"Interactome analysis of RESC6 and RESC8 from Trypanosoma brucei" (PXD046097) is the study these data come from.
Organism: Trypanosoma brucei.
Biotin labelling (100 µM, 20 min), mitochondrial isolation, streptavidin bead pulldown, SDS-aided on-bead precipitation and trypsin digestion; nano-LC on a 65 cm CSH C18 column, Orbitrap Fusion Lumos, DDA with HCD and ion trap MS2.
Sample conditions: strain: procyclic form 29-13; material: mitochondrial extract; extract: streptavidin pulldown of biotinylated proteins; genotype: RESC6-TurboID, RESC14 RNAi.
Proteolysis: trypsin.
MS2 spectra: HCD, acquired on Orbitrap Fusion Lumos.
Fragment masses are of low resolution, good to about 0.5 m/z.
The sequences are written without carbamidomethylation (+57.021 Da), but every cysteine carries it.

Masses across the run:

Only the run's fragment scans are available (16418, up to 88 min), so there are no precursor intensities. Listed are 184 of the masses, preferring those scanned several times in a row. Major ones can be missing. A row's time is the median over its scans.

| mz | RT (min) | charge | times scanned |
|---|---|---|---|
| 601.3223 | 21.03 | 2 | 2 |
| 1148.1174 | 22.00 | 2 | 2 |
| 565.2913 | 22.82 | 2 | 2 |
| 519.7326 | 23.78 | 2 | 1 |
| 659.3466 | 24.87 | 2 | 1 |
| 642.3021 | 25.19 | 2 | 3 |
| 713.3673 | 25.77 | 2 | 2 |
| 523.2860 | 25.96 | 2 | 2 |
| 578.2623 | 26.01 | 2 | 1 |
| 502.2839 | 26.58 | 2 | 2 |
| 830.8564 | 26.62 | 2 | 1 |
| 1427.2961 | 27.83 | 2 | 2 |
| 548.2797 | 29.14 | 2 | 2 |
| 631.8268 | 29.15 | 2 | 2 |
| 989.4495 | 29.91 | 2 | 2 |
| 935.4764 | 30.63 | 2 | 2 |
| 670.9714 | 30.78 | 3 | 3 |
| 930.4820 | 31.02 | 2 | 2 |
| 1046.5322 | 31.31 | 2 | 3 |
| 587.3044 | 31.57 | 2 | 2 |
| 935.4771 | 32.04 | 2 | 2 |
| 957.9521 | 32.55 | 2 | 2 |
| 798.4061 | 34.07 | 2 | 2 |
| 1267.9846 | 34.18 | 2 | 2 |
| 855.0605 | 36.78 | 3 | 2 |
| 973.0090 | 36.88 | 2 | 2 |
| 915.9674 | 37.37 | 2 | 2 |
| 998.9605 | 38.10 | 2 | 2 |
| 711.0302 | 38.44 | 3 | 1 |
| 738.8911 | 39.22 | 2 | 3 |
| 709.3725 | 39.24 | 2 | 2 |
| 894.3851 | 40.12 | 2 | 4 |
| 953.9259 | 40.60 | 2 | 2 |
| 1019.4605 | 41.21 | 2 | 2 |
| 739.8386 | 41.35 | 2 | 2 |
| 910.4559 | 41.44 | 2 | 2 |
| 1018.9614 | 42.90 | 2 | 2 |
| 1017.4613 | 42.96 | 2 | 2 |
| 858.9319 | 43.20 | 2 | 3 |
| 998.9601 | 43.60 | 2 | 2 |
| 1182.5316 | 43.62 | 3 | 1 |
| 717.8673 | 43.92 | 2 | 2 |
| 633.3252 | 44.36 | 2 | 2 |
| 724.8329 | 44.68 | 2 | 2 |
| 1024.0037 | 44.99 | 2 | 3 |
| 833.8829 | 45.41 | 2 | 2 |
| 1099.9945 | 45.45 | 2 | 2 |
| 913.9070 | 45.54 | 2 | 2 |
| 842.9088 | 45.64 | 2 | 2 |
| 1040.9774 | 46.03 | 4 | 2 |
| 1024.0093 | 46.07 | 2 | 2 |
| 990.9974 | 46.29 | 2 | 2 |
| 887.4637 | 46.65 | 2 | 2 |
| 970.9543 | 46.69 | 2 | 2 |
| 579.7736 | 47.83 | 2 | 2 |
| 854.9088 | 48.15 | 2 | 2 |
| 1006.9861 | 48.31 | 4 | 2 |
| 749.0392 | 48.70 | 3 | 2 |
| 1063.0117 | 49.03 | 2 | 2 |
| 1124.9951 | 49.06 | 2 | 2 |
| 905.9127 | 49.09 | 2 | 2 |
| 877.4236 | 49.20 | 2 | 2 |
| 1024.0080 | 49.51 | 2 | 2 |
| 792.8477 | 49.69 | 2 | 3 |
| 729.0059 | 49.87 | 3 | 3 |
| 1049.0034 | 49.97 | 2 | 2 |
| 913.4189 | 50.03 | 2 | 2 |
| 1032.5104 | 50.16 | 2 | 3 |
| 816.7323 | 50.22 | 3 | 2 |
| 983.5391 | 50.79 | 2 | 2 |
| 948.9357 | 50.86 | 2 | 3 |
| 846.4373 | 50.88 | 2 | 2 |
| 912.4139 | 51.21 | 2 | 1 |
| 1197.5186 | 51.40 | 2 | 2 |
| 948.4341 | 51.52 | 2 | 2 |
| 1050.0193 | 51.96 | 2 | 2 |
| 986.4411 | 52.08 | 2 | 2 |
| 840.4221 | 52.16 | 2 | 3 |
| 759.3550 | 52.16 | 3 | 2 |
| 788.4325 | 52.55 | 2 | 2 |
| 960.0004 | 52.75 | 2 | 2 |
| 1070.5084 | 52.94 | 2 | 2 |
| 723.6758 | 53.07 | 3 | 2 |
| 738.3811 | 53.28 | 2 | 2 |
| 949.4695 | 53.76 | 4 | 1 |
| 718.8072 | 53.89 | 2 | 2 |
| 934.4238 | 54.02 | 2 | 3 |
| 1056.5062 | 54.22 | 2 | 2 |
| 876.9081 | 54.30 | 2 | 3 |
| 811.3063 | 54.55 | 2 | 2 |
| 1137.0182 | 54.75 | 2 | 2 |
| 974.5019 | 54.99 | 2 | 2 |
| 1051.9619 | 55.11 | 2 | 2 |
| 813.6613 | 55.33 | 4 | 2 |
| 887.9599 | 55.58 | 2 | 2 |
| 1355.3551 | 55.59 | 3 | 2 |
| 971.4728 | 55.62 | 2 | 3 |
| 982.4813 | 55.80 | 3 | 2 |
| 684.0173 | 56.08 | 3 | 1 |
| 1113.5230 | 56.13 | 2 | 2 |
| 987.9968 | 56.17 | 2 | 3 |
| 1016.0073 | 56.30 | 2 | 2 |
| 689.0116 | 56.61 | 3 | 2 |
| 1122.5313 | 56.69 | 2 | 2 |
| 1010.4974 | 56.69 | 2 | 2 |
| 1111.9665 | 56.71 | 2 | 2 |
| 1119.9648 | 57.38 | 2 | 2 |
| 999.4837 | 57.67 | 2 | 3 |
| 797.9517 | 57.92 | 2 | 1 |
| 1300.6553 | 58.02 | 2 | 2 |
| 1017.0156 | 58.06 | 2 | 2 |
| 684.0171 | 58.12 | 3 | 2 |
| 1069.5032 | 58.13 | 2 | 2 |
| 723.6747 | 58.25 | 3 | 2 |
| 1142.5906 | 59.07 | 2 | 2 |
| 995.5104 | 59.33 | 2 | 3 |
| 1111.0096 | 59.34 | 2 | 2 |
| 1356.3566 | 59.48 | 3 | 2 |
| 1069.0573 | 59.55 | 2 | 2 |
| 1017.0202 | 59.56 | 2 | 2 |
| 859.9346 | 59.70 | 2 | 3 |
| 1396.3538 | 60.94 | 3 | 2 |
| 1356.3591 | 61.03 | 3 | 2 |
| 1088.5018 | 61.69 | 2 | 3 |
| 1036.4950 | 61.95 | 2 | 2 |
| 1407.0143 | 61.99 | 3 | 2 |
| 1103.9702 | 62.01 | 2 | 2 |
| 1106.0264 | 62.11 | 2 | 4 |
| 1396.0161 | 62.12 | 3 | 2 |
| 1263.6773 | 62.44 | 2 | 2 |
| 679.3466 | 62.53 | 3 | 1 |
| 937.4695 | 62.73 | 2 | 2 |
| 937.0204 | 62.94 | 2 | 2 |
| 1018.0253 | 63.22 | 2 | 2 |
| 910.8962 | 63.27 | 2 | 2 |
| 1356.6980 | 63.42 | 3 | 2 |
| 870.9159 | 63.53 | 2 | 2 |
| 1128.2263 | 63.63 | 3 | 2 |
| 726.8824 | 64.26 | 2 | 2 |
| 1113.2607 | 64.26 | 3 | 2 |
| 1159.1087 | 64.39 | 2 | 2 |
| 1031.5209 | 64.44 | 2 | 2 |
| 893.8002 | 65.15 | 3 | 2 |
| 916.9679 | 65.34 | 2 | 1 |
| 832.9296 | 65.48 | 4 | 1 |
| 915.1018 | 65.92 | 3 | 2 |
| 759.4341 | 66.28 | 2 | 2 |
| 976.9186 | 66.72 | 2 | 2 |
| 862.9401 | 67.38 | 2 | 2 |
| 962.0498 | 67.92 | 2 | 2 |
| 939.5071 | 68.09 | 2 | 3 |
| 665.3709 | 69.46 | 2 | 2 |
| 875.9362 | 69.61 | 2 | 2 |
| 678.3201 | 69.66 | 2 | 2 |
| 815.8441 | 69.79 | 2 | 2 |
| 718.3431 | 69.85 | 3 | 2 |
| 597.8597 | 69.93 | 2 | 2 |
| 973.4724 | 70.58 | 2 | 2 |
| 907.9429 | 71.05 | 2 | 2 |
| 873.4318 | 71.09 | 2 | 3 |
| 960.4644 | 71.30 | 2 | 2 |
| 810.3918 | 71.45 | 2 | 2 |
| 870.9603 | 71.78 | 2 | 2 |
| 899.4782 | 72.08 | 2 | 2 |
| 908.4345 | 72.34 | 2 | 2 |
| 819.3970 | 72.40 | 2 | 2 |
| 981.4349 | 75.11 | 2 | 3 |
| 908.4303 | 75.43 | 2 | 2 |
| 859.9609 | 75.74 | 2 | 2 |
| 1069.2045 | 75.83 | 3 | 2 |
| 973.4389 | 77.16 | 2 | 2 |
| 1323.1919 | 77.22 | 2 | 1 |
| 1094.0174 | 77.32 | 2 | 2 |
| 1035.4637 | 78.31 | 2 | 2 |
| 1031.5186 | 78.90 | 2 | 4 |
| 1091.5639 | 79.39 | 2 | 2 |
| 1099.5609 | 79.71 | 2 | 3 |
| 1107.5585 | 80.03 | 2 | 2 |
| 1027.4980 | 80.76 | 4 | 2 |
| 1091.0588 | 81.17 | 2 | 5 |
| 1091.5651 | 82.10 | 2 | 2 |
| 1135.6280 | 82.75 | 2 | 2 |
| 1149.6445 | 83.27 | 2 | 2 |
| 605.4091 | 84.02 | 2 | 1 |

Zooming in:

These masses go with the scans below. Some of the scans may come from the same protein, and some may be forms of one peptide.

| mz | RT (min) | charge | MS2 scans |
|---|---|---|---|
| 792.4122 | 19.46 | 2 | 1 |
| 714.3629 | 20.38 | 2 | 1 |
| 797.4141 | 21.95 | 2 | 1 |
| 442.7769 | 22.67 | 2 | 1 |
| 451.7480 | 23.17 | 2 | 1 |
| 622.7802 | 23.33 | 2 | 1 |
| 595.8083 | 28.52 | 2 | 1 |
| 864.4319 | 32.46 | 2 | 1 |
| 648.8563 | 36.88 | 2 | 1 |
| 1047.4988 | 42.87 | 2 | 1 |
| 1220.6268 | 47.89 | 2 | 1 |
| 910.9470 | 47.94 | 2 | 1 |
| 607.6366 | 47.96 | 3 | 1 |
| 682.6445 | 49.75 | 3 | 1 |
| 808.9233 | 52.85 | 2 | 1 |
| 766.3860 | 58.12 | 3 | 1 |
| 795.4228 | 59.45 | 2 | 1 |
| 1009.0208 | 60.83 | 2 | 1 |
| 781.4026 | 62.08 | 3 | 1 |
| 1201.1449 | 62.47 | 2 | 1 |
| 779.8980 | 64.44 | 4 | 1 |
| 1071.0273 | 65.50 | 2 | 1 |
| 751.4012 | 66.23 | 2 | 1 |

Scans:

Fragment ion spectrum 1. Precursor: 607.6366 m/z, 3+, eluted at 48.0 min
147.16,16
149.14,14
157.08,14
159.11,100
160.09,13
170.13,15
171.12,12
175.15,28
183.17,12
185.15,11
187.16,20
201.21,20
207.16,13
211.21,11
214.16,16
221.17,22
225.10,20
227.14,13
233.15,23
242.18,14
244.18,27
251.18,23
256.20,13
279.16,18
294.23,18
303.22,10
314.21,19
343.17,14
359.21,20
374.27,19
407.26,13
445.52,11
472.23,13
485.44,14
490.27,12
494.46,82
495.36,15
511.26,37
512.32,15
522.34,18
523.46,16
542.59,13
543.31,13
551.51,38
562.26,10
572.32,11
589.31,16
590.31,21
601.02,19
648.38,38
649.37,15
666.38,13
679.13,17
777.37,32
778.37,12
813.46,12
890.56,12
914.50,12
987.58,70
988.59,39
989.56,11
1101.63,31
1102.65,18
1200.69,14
Candidates:
- YDWGVVNPLEHHAQR: 0.99
Ion assignments:
* 159.11 = immonium W
* 494.46 = y8^2+
* 987.58 = y8
* 988.59 = y8 isotope
* 648.38 = y5
* 551.51 = y9^2+
* 511.26 = y4
* 777.37 = y6
* 1101.63 = y9
* 175.15 = y1
* 251.18 = a2
* 374.27 = y3
* 601.02 = y10^2+
* 522.34 = b4
* 279.16 = b2
* 1102.65 = y9 isotope
* 679.13 = y12^2+
* 649.37 = y5 isotope
* 512.32 = y4 isotope
* 1200.69 = y10
* 256.20 = y4^2+
* 890.56 = y7
* 778.37 = y6 isotope
* 303.22 = y2

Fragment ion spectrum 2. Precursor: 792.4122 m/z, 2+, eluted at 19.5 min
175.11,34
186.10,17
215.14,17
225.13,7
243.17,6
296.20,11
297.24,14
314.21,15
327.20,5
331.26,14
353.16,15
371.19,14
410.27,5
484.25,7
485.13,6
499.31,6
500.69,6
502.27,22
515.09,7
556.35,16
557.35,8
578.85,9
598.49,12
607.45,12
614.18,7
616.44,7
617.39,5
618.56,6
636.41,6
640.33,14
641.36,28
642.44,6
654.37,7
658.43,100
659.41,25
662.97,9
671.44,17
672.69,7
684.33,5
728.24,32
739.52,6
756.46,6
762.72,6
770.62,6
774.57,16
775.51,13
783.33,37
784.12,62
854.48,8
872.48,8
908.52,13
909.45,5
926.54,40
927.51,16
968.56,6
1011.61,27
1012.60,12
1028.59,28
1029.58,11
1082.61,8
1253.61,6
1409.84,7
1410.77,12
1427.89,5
Candidates:
- EIQGKPTGDPTERR: 0.99
Ion assignments:
* 658.43 = y5
* 926.54 = b9
* 783.33 = p-18^2+
* 175.11 = y1
* 728.24 = y13^2+
* 641.36 = y5-17
* 1028.59 = y9
* 1011.61 = y9-17
* 659.41 = y5 isotope
* 671.44 = y12^2+
* 215.14 = a2
* 556.35 = b5
* 927.51 = b9 isotope
* 353.16 = b3-18
* 314.21 = y2-17
* 371.19 = b3
* 640.33 = y5-18
* 331.26 = y2
* 908.52 = b9-18
* 607.45 = y11^2+
* 598.49 = y11-18^2+
* 1012.60 = y9-17 isotope
* 1029.58 = y9 isotope
* 578.85 = y10^2+
* 557.35 = b5 isotope
* 1409.84 = b13
* 225.13 = b2-18
* 642.44 = y5-17 isotope
* 636.41 = b6-17
* 1253.61 = b12
* 243.17 = b2
* 756.46 = y6-17
* 410.27 = b4-18

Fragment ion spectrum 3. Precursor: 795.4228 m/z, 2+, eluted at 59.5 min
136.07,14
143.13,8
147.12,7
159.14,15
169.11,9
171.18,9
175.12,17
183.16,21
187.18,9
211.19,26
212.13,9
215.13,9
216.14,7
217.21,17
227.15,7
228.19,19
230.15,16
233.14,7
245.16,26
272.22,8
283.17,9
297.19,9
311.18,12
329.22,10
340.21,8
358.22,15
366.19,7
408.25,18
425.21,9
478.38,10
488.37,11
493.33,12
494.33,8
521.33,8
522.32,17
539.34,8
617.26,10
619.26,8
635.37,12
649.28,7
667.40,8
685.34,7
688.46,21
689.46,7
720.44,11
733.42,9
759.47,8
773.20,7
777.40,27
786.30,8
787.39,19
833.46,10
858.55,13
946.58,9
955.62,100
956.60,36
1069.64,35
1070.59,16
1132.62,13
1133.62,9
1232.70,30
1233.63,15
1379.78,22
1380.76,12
Candidates:
- LPFYNPAVAEAIER: 0.99
Ion assignments:
* 955.62 = y9
* 956.60 = y9 isotope
* 1069.64 = y10
* 1232.70 = y11
* 211.19 = b2
* 1379.78 = y12
* 688.46 = y6
* 183.16 = a2
* 175.12 = y1
* 1070.59 = y10 isotope
* 358.22 = b3
* 1233.63 = y11 isotope
* 136.07 = immonium Y
* 858.55 = y8
* 635.37 = b5
* 1380.76 = y12 isotope
* 493.33 = a4
* 488.37 = y4
* 478.38 = y9^2+
* 521.33 = b4
* 340.21 = b3-18
* 689.46 = y6 isotope

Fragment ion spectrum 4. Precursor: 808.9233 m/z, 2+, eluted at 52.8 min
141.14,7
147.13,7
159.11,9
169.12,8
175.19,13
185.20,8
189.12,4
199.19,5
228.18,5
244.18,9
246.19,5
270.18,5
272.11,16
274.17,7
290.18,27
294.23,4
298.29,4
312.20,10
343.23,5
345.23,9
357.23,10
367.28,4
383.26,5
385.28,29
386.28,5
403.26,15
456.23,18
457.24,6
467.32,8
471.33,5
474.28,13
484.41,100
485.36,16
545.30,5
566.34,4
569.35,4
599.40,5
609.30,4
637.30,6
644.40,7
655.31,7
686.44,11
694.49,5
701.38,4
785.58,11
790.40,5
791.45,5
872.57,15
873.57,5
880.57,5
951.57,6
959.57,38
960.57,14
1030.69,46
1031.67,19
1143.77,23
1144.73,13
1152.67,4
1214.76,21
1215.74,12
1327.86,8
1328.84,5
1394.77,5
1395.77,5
Candidates:
- ECIALASSVSDPLVR: 0.99
Ion assignments:
* 484.41 = y4
* 1030.69 = y10
* 959.57 = y9
* 385.28 = b3-18
* 290.18 = b2
* 1143.77 = y11
* 1214.76 = y12
* 1031.67 = y10 isotope
* 456.23 = b4-18
* 485.36 = y4 isotope
* 272.11 = b2-18
* 872.57 = y8
* 403.26 = b3
* 960.57 = y9 isotope
* 175.19 = y1
* 474.28 = b4
* 1144.73 = y11 isotope
* 1215.74 = y12 isotope
* 686.44 = y6
* 785.58 = y7
* 1327.86 = y13
* 467.32 = y4-17
* 274.17 = y2
* 386.28 = b3-18 isotope
* 1328.84 = y13 isotope
* 599.40 = y5
* 873.57 = y8 isotope
* 471.33 = y9-18^2+
* 569.35 = b5-18

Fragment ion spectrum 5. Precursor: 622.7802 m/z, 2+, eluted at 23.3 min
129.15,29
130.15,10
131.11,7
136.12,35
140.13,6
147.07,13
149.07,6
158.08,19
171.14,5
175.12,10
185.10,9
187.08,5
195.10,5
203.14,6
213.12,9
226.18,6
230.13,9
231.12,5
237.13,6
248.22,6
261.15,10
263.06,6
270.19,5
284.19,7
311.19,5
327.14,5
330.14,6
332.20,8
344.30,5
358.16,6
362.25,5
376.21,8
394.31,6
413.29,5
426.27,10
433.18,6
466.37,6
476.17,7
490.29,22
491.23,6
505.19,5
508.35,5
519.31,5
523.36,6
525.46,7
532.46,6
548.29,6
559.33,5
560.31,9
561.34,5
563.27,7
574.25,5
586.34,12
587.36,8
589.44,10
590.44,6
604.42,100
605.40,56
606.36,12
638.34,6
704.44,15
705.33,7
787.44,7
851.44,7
Candidates:
- ETYM(+15.99)DVGTANK: 0.99
Ion assignments:
* 136.12 = immonium Y
* 129.15 = y1-18
* 490.29 = y5
* 704.44 = y7
* 147.07 = y1
* 261.15 = y2
* 589.44 = y6
* 426.27 = y8^2+
* 213.12 = b2-18
* 332.20 = y3
* 376.21 = b3-18
* 705.33 = y7 isotope
* 851.44 = y8
* 203.14 = a2
* 491.23 = y5 isotope
* 433.18 = y4
* 394.31 = b3
* 638.34 = b5-18
* 231.12 = b2

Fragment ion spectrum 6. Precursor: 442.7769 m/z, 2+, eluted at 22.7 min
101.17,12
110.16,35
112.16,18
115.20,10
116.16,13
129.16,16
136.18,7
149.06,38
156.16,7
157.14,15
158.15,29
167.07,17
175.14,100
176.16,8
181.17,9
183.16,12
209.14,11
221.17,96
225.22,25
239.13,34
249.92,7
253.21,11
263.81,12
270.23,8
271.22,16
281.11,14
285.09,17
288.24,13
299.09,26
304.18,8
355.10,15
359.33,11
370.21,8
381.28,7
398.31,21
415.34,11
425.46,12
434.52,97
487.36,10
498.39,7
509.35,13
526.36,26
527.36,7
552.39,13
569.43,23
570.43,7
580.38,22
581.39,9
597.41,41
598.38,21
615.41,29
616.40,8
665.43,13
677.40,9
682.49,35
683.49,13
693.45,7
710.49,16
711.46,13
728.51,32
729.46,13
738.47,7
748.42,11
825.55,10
Candidates:
- RLQQALR: 0.99
Ion assignments:
* 175.14 = y1
* 597.41 = b5
* 728.51 = y6
* 158.15 = y1-17
* 615.41 = y5
* 526.36 = b4
* 569.43 = a5
* 580.38 = b5-17
* 398.31 = b3
* 710.49 = b6
* 271.22 = y2-17
* 129.16 = a1
* 157.14 = y1-18
* 509.35 = b4-17
* 729.46 = y6 isotope
* 288.24 = y2
* 359.33 = y3
* 253.21 = b2-17
* 487.36 = y4
* 581.39 = b5-17 isotope
* 270.23 = b2
* 616.40 = y5 isotope
* 370.21 = a3
* 381.28 = b3-17
* 527.36 = b4 isotope
* 498.39 = a4
* 693.45 = b6-17

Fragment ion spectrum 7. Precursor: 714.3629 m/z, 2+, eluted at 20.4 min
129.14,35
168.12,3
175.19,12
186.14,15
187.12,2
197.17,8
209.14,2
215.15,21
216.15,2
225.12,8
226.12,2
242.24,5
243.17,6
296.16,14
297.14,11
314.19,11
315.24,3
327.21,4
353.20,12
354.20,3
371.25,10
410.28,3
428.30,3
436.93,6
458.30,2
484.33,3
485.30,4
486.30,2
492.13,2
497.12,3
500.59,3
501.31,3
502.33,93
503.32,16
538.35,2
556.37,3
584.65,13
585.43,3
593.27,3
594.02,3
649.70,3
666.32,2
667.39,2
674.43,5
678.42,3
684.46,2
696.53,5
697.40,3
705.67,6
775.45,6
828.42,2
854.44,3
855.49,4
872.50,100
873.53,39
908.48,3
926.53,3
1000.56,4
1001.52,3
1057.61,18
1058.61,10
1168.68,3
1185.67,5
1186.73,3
Against scan 2, the neutral mass is about 156.10 Da lighter. Shared peaks include scan 2's b2, b3, b5, b9 and y1. Moved by the same mass: that scan's y5 to 502.33 (y4 here), y9 to 872.50 (y8 here).
Candidates:
- EIQGKPTGDPTER: 0.99
Ion assignments:
* 872.50 = y8
* 502.33 = y4
* 873.53 = y8 isotope
* 215.15 = a2
* 1057.61 = y10
* 503.32 = y4 isotope
* 584.65 = y11-18^2+
* 175.19 = y1
* 353.20 = b3-18
* 1058.61 = y10 isotope
* 371.25 = b3
* 225.12 = b2-18
* 243.17 = b2
* 436.93 = y8^2+
* 775.45 = y7
* 674.43 = y6
* 1185.67 = y11
* 485.30 = y4-17
* 1000.56 = y9
* 855.49 = y8-17
* 1186.73 = y11 isotope
* 556.37 = b5
* 410.28 = b4-18
* 484.33 = y4-18
* 926.53 = b9
* 854.44 = y8-18
* 428.30 = b4
* 1001.52 = y9 isotope
* 1168.68 = y11-17
* 908.48 = b9-18
* 538.35 = b5-18

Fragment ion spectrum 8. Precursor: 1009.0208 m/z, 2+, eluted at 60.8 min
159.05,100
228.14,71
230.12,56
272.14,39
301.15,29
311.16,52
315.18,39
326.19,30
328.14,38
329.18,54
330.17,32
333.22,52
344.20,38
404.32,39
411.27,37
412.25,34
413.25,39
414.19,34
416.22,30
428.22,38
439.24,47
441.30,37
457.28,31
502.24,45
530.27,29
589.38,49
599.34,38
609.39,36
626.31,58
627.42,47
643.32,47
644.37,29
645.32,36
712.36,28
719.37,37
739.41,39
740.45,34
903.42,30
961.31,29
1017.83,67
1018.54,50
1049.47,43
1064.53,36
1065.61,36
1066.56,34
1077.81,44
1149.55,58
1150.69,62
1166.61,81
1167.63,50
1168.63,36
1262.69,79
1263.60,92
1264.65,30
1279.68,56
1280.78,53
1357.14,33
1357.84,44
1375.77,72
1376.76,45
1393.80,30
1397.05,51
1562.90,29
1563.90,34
Candidates: unidentified

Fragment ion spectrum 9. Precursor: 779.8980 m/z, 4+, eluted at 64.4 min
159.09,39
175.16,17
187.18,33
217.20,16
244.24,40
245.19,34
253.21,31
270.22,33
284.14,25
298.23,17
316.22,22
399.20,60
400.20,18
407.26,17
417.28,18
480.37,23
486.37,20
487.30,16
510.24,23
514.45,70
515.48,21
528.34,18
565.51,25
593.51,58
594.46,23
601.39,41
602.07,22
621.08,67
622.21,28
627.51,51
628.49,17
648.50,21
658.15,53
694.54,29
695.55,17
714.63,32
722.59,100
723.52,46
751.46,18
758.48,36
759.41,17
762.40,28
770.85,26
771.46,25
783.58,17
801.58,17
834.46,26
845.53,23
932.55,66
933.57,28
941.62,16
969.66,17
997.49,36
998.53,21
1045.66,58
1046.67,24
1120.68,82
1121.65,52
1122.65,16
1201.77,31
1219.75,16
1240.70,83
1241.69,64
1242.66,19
Candidates:
- LRPLIEPGEDVQWETLPSYYHWYPK: 0.90
Ion assignments:
* 722.59 = b6
* 1240.70 = y9
* 1120.68 = b10
* 621.08 = y9^2+
* 1241.69 = y9 isotope
* 593.51 = b5
* 1121.65 = b10 isotope
* 723.52 = b6 isotope
* 244.24 = y2
* 159.09 = immonium W
* 758.48 = b13-18^2+
* 270.22 = b2
* 253.21 = b2-17
* 1201.77 = b11-18
* 694.54 = a6
* 565.51 = a5
* 594.46 = b5 isotope
* 480.37 = b4
* 783.58 = y12-18^2+
* 801.58 = b7-18
* 407.26 = y3
* 1219.75 = b11

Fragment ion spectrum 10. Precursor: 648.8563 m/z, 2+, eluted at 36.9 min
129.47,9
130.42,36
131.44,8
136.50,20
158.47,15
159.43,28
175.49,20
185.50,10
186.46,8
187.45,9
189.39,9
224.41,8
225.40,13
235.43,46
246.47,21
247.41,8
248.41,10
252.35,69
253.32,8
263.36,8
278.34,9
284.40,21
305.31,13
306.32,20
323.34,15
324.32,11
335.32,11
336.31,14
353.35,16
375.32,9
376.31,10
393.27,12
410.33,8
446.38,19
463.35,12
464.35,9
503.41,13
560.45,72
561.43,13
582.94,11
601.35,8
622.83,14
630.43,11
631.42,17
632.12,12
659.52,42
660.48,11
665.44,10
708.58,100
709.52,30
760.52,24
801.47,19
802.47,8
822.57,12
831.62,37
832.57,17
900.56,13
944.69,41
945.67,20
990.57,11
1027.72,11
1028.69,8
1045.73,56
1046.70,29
Candidates:
- NHTLATGLLSNR: 0.99
Ion assignments:
* 252.35 = b2
* 1045.73 = y10
* 659.52 = y6
* 944.69 = y9
* 831.62 = y8
* 1046.70 = y10 isotope
* 760.52 = y7
* 945.67 = y9 isotope
* 832.57 = y8 isotope
* 353.35 = b3
* 336.31 = b3-17
* 660.48 = y6 isotope
* 335.32 = b3-18
* 1027.72 = y10-18
* 376.31 = y3

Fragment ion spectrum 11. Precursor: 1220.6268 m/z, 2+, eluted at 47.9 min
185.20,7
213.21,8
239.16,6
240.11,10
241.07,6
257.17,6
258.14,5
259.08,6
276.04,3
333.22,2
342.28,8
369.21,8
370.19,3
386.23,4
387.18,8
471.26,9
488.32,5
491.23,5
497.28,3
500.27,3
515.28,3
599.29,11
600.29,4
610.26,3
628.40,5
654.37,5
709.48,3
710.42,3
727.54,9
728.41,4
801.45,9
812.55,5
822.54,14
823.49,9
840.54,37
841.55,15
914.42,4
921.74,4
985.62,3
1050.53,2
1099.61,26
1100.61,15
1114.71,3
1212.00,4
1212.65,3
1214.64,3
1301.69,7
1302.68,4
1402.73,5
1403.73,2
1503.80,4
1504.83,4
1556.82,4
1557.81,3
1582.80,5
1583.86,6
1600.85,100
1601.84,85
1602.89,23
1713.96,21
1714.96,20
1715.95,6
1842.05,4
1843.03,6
Candidates:
- LVEEQKLPTTSDGQLFYGTGTR: 0.99
Ion assignments:
* 1600.85 = y15
* 1601.84 = y15 isotope
* 840.54 = b7
* 1099.61 = y10
* 1713.96 = y16
* 1714.96 = y16 isotope
* 841.55 = b7 isotope
* 1100.61 = y10 isotope
* 822.54 = b7-18
* 599.29 = b5
* 471.26 = b4
* 801.45 = y7
* 727.54 = b6
* 213.21 = b2
* 342.28 = b3
* 1301.69 = y12
* 185.20 = a2
* 1583.86 = y15-17
* 1402.73 = y13
* 1582.80 = y15-18
* 491.23 = y5
* 654.37 = y6
* 812.55 = a7
* 1302.68 = y12 isotope
* 1842.05 = y17
* 921.74 = y17^2+
* 728.41 = b6 isotope
* 600.29 = b5 isotope
* 1503.80 = y14
* 914.42 = y8
* 1504.83 = y14 isotope
* 710.42 = b6-17
* 1114.71 = y20^2+
* 709.48 = b6-18
* 1214.64 = y11
* 985.62 = y18^2+
* 333.22 = y3
* 1403.73 = y13 isotope

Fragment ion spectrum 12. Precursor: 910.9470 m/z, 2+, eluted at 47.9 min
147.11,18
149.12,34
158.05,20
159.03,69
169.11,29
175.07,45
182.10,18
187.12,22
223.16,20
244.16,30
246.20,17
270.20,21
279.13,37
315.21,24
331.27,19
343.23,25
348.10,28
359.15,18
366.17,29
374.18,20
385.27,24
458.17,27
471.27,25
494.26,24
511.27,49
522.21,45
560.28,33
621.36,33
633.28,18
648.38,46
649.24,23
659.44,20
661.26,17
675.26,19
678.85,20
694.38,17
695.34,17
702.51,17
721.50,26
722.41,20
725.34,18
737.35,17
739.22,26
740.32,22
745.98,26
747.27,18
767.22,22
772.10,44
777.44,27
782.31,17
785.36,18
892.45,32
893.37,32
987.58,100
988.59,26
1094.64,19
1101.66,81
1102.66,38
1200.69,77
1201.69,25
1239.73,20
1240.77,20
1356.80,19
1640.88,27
Same neutral mass as scan 1, at another charge and at about the same time. Recurring here: that scan's y3, y4, y5, y6, y8, y9, y10 and y12^2+.
Candidates:
- YDWGVVNPLEHHAQR: 0.99
Ion assignments:
* 987.58 = y8
* 1101.66 = y9
* 1200.69 = y10
* 159.03 = immonium W
* 511.27 = y4
* 648.38 = y5
* 522.21 = b4
* 175.07 = y1
* 772.10 = y13^2+
* 1102.66 = y9 isotope
* 279.13 = b2
* 621.36 = b5
* 1640.88 = y14-17
* 777.44 = y6
* 988.59 = y8 isotope
* 1201.69 = y10 isotope
* 494.26 = a4 or y4-17
* 649.24 = y5 isotope
* 158.05 = y1-17
* 678.85 = y12^2+
* 374.18 = y3
* 1356.80 = y12
* 702.51 = b6-18

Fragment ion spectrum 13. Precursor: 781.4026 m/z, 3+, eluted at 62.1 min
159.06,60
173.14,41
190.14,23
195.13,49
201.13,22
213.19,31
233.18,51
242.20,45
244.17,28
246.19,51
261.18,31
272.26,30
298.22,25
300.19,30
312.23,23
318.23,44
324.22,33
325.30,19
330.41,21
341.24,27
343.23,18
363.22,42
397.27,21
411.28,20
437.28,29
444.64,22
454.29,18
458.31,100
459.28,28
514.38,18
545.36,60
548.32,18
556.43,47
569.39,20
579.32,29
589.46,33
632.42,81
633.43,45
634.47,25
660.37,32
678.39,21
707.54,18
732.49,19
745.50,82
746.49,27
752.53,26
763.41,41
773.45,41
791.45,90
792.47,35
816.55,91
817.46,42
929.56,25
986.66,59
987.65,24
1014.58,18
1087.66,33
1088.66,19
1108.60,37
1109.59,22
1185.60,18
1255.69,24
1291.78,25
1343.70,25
Candidates:
- GHPAPMSLPYGFTGIALSSPDVK: 0.99
Ion assignments:
* 458.31 = y4
* 816.55 = y8
* 791.45 = b8
* 745.50 = y7
* 632.42 = y6
* 545.36 = y5
* 986.66 = y10
* 246.19 = y2
* 195.13 = b2
* 633.43 = y6 isotope
* 363.22 = b4
* 817.46 = y8 isotope
* 773.45 = b8-18
* 1108.60 = b11
* 792.47 = b8 isotope
* 1087.66 = y11
* 660.37 = b7-18
* 459.28 = y4 isotope
* 746.49 = y7 isotope
* 929.56 = y9
* 1291.78 = y13
* 987.65 = y10 isotope
* 1255.69 = b12
* 1109.59 = b11 isotope
* 444.64 = b9^2+
* 678.39 = b7
* 1088.66 = y11 isotope
* 707.54 = b14^2+
* 343.23 = y3-18

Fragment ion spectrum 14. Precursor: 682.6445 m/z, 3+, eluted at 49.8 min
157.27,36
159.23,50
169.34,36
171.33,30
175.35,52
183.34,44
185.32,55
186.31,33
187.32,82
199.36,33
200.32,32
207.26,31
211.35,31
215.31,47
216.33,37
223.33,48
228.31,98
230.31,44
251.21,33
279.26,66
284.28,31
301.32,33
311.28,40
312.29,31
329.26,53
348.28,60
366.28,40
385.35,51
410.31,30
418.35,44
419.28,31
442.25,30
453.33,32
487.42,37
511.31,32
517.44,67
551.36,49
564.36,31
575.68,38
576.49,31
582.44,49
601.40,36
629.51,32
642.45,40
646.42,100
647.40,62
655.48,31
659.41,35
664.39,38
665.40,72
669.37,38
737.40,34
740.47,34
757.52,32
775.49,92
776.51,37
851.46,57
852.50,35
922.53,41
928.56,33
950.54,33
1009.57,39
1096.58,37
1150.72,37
Candidates:
- SYYHWNVSSFEEVNER: 0.99
Ion assignments:
* 646.42 = y5
* 775.49 = y6
* 517.44 = y4
* 851.46 = b6
* 175.35 = y1
* 159.23 = immonium W
* 551.36 = b4
* 418.35 = y3
* 922.53 = y7
* 1009.57 = y8
* 1096.58 = y9
* 776.51 = y6 isotope
* 157.27 = y1-18
* 852.50 = b6 isotope
* 737.40 = b5
* 950.54 = b7
* 251.21 = b2
* 655.48 = y11^2+

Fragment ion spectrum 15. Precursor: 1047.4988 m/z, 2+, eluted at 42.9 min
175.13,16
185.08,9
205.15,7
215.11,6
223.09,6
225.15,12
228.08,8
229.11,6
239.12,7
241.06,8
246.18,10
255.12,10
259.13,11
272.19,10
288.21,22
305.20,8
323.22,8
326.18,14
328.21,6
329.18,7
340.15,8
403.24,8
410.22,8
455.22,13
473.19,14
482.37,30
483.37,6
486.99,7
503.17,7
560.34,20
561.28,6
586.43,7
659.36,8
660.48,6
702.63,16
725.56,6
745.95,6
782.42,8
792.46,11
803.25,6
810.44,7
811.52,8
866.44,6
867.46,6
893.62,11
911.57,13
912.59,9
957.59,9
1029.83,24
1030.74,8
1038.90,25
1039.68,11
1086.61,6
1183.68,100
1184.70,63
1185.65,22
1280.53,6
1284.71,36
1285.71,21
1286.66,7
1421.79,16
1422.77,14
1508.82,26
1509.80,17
Candidates:
- EEVDISHTPETMNEPLPR: 0.99
Ion assignments:
* 1183.68 = y10
* 1184.70 = y10 isotope
* 1284.71 = y11
* 482.37 = y4
* 1508.82 = y13
* 1038.90 = p-18^2+
* 1285.71 = y11 isotope
* 1509.80 = y13 isotope
* 175.13 = y1
* 702.63 = y12-18^2+
* 1421.79 = y12
* 1422.77 = y12 isotope
* 473.19 = b4
* 911.57 = b8
* 455.22 = b4-18
* 792.46 = b7-18
* 259.13 = b2
* 893.62 = b8-18
* 272.19 = y2
* 255.12 = y2-17
* 957.59 = y8
* 912.59 = b8 isotope
* 782.42 = a7
* 811.52 = y14^2+
* 340.15 = b3-18
* 241.06 = b2-18
* 586.43 = b5
* 810.44 = b7
* 745.95 = y13-18^2+
* 1086.61 = y9
* 483.37 = y4 isotope
* 725.56 = y6

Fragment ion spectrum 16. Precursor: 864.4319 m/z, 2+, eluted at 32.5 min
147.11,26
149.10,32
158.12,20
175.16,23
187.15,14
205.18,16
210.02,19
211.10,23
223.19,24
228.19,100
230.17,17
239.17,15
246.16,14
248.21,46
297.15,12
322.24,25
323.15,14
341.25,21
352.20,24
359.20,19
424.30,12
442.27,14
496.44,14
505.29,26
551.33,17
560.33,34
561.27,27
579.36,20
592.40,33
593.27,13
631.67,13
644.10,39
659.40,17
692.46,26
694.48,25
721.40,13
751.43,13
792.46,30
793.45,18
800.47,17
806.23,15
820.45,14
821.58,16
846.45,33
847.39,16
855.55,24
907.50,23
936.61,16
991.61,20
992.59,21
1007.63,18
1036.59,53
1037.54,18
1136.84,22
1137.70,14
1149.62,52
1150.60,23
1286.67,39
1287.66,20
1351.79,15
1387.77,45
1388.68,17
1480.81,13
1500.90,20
Candidates:
- VQITHLEDAESGAETK: 0.99
Ion assignments:
* 228.19 = b2
* 1036.59 = y10
* 1149.62 = y11
* 248.21 = y2
* 1387.77 = y13
* 1286.67 = y12
* 644.10 = y12^2+
* 592.40 = y6
* 792.46 = y8
* 505.29 = y5
* 147.11 = y1
* 692.46 = b6
* 694.48 = y13^2+
* 855.55 = p-18^2+
* 1150.60 = y11 isotope
* 211.10 = b2-17
* 907.50 = y9
* 341.25 = b3
* 579.36 = b5
* 1287.66 = y12 isotope
* 1500.90 = y14
* 359.20 = y3-18
* 793.45 = y8 isotope
* 1007.63 = b9
* 1037.54 = y10 isotope
* 230.17 = y2-18
* 551.33 = a5
* 1388.68 = y13 isotope
* 936.61 = b8
* 821.58 = b7
* 1351.79 = b13
* 442.27 = b4
* 1480.81 = b14
* 721.40 = y7
* 593.27 = y6 isotope
* 424.30 = b4-18

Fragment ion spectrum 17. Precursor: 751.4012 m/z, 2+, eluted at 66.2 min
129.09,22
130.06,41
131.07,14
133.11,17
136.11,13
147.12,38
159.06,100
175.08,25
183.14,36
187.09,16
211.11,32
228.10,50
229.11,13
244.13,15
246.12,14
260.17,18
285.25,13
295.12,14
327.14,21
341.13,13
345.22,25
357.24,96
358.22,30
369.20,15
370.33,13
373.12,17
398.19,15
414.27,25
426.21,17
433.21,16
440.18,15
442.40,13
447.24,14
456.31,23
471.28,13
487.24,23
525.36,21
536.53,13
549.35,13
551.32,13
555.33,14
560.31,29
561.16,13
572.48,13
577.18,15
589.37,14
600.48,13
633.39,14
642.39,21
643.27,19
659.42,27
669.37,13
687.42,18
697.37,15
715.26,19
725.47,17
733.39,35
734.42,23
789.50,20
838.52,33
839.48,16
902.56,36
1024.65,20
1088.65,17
Candidates:
- LNWWLM(+15.99)GEVPIK: 0.99
Ion assignments:
* 159.06 = immonium W
* 357.24 = y3
* 228.10 = b2
* 130.06 = y1-17
* 147.12 = y1
* 902.56 = y8
* 211.11 = b2-17
* 358.22 = y3 isotope
* 414.27 = b3
* 456.31 = y4
* 129.09 = y1-18
* 642.39 = y6
* 789.50 = y7
* 260.17 = y2
* 1088.65 = y9

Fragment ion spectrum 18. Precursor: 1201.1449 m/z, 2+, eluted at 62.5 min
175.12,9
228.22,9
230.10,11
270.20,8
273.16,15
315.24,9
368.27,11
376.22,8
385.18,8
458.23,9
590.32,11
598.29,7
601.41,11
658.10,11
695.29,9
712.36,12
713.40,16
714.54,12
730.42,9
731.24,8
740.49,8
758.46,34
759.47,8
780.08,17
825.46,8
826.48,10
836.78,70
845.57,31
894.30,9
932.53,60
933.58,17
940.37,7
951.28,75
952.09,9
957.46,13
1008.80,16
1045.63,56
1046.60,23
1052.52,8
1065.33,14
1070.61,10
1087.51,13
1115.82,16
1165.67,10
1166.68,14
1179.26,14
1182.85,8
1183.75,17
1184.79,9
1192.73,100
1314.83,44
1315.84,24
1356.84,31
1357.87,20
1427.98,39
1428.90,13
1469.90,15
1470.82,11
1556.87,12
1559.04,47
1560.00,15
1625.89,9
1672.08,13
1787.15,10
Candidates: unassigned

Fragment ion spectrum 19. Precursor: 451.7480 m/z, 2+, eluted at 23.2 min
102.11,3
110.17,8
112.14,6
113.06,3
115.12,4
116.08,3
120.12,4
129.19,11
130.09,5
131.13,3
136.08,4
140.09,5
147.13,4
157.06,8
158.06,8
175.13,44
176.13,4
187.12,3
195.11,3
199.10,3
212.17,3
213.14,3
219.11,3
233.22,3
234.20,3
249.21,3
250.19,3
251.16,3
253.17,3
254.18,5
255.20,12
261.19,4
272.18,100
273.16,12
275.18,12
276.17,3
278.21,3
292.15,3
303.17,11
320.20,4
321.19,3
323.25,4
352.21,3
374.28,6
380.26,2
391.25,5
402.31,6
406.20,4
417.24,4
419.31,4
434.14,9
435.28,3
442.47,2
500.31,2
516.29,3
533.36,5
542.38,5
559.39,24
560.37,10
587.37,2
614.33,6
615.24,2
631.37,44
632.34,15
Candidates:
- RYVPDPR: 0.99
Ion assignments:
* 272.18 = y2
* 631.37 = b5
* 175.13 = y1
* 632.34 = b5 isotope
* 255.20 = y2-17
* 303.17 = b2-17
* 129.19 = a1
* 158.06 = y1-17
* 614.33 = b5-17
* 402.31 = b3-17
* 391.25 = a3
* 419.31 = b3
* 320.20 = b2
* 136.08 = immonium Y
* 516.29 = b4
* 615.24 = b5-17 isotope

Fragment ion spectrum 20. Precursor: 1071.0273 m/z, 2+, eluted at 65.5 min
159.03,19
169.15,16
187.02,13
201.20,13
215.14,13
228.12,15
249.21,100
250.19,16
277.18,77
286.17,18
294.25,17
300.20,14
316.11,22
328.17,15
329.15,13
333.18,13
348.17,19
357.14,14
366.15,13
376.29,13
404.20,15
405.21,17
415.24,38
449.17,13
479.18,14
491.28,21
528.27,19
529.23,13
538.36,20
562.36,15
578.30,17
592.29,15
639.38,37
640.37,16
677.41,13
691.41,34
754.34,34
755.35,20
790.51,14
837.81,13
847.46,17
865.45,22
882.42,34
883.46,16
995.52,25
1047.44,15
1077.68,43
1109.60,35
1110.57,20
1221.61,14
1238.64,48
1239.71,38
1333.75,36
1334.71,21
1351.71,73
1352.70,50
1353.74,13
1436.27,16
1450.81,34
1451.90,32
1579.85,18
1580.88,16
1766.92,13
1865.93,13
Candidates:
- YIVDAEVLENIQDTDEFK: 0.99
Ion assignments:
* 249.21 = a2
* 277.18 = b2
* 1351.71 = y11
* 1352.70 = y11 isotope
* 1238.64 = y10
* 1239.71 = y10 isotope
* 639.38 = y5
* 1109.60 = y9
* 882.42 = y7
* 691.41 = b6
* 754.34 = y6
* 1450.81 = y12
* 1451.90 = y12 isotope
* 995.52 = y8
* 865.45 = y7-17
* 491.28 = b4
* 1110.57 = y9 isotope
* 538.36 = y4
* 755.35 = y6 isotope
* 348.17 = a3
* 1579.85 = y13
* 294.25 = y2
* 405.21 = y3-18
* 883.46 = y7 isotope
* 1580.88 = y13 isotope
* 640.37 = y5 isotope
* 562.36 = b5
* 790.51 = b7
* 1221.61 = y10-17
* 376.29 = b3

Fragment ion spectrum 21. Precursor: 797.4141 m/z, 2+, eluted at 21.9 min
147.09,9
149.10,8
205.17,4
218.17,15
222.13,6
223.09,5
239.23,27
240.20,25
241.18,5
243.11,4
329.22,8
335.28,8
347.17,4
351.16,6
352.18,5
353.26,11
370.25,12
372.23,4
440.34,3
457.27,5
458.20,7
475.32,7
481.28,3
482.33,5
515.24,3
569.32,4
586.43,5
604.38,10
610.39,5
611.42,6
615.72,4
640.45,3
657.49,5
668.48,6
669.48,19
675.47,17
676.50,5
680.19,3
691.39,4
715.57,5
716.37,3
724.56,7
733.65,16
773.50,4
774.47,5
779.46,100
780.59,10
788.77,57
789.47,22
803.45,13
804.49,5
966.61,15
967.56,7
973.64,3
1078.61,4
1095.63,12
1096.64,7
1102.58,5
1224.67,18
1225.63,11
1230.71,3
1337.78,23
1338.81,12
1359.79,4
Candidates:
- QKLEEYKAEQEAK: 0.99
Ion assignments:
* 788.77 = p-18^2+
* 239.23 = b2-18
* 1337.78 = y11
* 669.48 = y11^2+
* 1224.67 = y10
* 675.47 = y6
* 733.65 = y12^2+
* 218.17 = y2
* 966.61 = y8
* 803.45 = y7
* 1338.81 = y11 isotope
* 1095.63 = y9
* 370.25 = b3
* 1225.63 = y10 isotope
* 353.26 = b3-17
* 604.38 = y5
* 147.09 = y1
* 329.22 = y3-18 or y6-18^2+
* 1096.64 = y9 isotope
* 967.56 = y8 isotope
* 475.32 = y4
* 611.42 = b5-17
* 804.49 = y7 isotope
* 657.49 = y6-18
* 457.27 = y4-18
* 676.50 = y6 isotope
* 482.33 = b4-17
* 586.43 = y5-18
* 774.47 = b6-17
* 610.39 = b5-18
* 1102.58 = b9-17
* 1359.79 = b11-17
* 347.17 = y3
* 773.50 = b6-18
* 1078.61 = y9-17
* 1230.71 = b10-17
* 973.64 = b8-17
* 481.28 = b4-18

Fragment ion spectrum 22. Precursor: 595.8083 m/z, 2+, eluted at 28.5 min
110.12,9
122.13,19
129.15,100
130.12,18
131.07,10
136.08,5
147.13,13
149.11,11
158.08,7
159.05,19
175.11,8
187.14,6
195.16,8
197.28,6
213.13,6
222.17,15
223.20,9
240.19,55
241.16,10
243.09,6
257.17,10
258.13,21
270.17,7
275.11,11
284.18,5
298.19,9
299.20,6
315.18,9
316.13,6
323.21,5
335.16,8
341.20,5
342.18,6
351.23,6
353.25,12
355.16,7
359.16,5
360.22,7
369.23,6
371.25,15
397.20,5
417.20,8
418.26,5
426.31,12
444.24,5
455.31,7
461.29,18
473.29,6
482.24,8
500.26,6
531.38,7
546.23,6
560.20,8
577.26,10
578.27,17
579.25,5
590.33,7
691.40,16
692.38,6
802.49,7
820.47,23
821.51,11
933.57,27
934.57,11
Candidates:
- EKIETEWQK: 0.99
Ion assignments:
* 129.15 = y1-18
* 240.19 = b2-18
* 933.57 = y7
* 820.47 = y6
* 258.13 = b2
* 159.05 = immonium W
* 461.29 = y3
* 691.40 = y5
* 371.25 = b3
* 147.13 = y1
* 353.25 = b3-18
* 934.57 = y7 isotope
* 821.51 = y6 isotope
* 275.11 = y2
* 257.17 = y2-18
* 482.24 = b4-18
* 531.38 = y8^2+
* 590.33 = y4
* 802.49 = y6-18
* 692.38 = y5 isotope
* 500.26 = b4
* 444.24 = y3-17

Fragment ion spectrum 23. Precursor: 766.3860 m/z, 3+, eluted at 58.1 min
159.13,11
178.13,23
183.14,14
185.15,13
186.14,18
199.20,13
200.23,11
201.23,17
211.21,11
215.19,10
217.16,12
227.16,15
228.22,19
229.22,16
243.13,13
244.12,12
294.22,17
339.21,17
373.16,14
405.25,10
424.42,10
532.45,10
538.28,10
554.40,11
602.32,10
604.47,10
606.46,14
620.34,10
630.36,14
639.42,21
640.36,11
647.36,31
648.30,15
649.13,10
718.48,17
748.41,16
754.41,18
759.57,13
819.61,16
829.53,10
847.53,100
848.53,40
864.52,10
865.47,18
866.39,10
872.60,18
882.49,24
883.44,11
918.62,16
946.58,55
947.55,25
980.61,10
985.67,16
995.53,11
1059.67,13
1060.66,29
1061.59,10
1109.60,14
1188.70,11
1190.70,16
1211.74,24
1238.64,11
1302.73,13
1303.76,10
Compared with scan 20, the neutral mass is about 156.10 Da heavier. Recurring here: that scan's y2, y4, y5, y6, y7, y8, y9 and y10. Moved by the same mass: that scan's b3 to 532.45 (b4 here), b4 to 647.36 (b5 here), b5 to 718.48 (b6 here), b6 to 847.53 (b7 here), b7 to 946.58 (b8 here).
Candidates:
- RYIVDAEVLENIQDTDEFK: 0.99
Ion assignments:
* 847.53 = b7
* 946.58 = b8
* 848.53 = b7 isotope
* 647.36 = b5
* 947.55 = b8 isotope
* 882.49 = y7
* 639.42 = y5
* 865.47 = y7-17
* 754.41 = y6
* 718.48 = b6
* 294.22 = y2
* 918.62 = a8
* 648.30 = b5 isotope
* 630.36 = b5-17
* 1109.60 = y9
* 1302.73 = b11
* 1059.67 = b9
* 217.16 = b3^2+
* 1238.64 = y10
* 640.36 = y5 isotope
* 1188.70 = b10
* 995.53 = y8
* 829.53 = b7-18
* 424.42 = b7^2+
* 538.28 = y4
* 532.45 = b4
* 405.25 = y3-18 or a3
* 866.39 = y7-17 isotope
* 1303.76 = b11 isotope

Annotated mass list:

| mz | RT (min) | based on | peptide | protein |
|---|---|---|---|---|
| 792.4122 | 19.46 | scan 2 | EIQGKPTGDPTERR | NADH dehydrogenase [ubiquinone] 1 alpha subcomplex assembly factor 3 (Q383V4) |
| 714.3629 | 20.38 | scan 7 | EIQGKPTGDPTER | NADH dehydrogenase [ubiquinone] 1 alpha subcomplex assembly factor 3 (Q383V4) |
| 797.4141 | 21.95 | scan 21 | QKLEEYKAEQEAK | Uncharacterized protein (Q38C95) |
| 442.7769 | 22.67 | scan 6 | RLQQALR | NADH dehydrogenase [ubiquinone] 1 alpha subcomplex assembly factor 3 (Q383V4) |
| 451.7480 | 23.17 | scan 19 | RYVPDPR | NADH dehydrogenase [ubiquinone] 1 alpha subcomplex assembly factor 3 (Q383V4) |
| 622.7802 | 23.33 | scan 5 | ETYM(+15.99)DVGTANK | NADH dehydrogenase [ubiquinone] 1 alpha subcomplex assembly factor 3 (Q383V4) |
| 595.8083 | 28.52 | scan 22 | EKIETEWQK | Tb927.5.295b |
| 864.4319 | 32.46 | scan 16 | VQITHLEDAESGAETK | Tb07.27M11.140 |
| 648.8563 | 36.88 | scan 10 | NHTLATGLLSNR | Tb927.5.295b |
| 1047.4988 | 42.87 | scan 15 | EEVDISHTPETMNEPLPR | Tb927.5.295b |
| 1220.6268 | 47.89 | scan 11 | LVEEQKLPTTSDGQLFYGTGTR | NADH dehydrogenase [ubiquinone] 1 alpha subcomplex assembly factor 3 (Q383V4) |
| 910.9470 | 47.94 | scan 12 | YDWGVVNPLEHHAQR | Tb04.5D20.670 |
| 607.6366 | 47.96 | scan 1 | YDWGVVNPLEHHAQR | Tb04.5D20.670 |
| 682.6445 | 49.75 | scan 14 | SYYHWNVSSFEEVNER | NADH dehydrogenase [ubiquinone] 1 alpha subcomplex assembly factor 3 (Q383V4) |
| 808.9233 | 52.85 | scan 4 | ECIALASSVSDPLVR | Tb04.5D20.670 |
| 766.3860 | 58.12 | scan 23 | RYIVDAEVLENIQDTDEFK | Tb927.5.295b |
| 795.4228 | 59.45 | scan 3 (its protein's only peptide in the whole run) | LPFYNPAVAEAIER | Aminopeptidase, putative (Q385B0) (rests on one peptide) |
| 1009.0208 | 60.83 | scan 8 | unassigned | - |
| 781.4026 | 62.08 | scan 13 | GHPAPMSLPYGFTGIALSSPDVK | Tb927.5.295b |
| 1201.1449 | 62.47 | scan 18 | unassigned | - |
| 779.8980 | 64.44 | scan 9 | LRPLIEPGEDVQWETLPSYYHWYPK | NADH dehydrogenase [ubiquinone] 1 alpha subcomplex assembly factor 3 (Q383V4) |
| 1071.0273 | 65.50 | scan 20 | YIVDAEVLENIQDTDEFK | Tb927.5.295b |
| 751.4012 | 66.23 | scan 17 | LNWWLM(+15.99)GEVPIK | Tb927.5.295b |

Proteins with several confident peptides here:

- Scans 1, 4 and 12: 2 peptides of Uncharacterized protein (Tb04.5D20.670, Q57US3). These scans cover residues 29-43 and 98-112 of its 203 residues.
- Scans 2, 5, 6, 7, 9, 11, 14 and 19: 8 peptides of NADH dehydrogenase [ubiquinone] 1 alpha subcomplex assembly factor 3 (Tb11.01.1500, Q383V4). These scans cover residues 31-37, 94-126, 287-302, 451-475 and 489-508 of its 629 residues.
- Scans 10, 13, 15, 17, 20, 22 and 23: 7 peptides of Retrotransposon hotspot (RHS) protein 1 (Tb927.5.295b, B2ZWB7). These scans cover residues 110-128, 238-255, 315-326, 422-444, 492-500 and 602-613 of its 829 residues.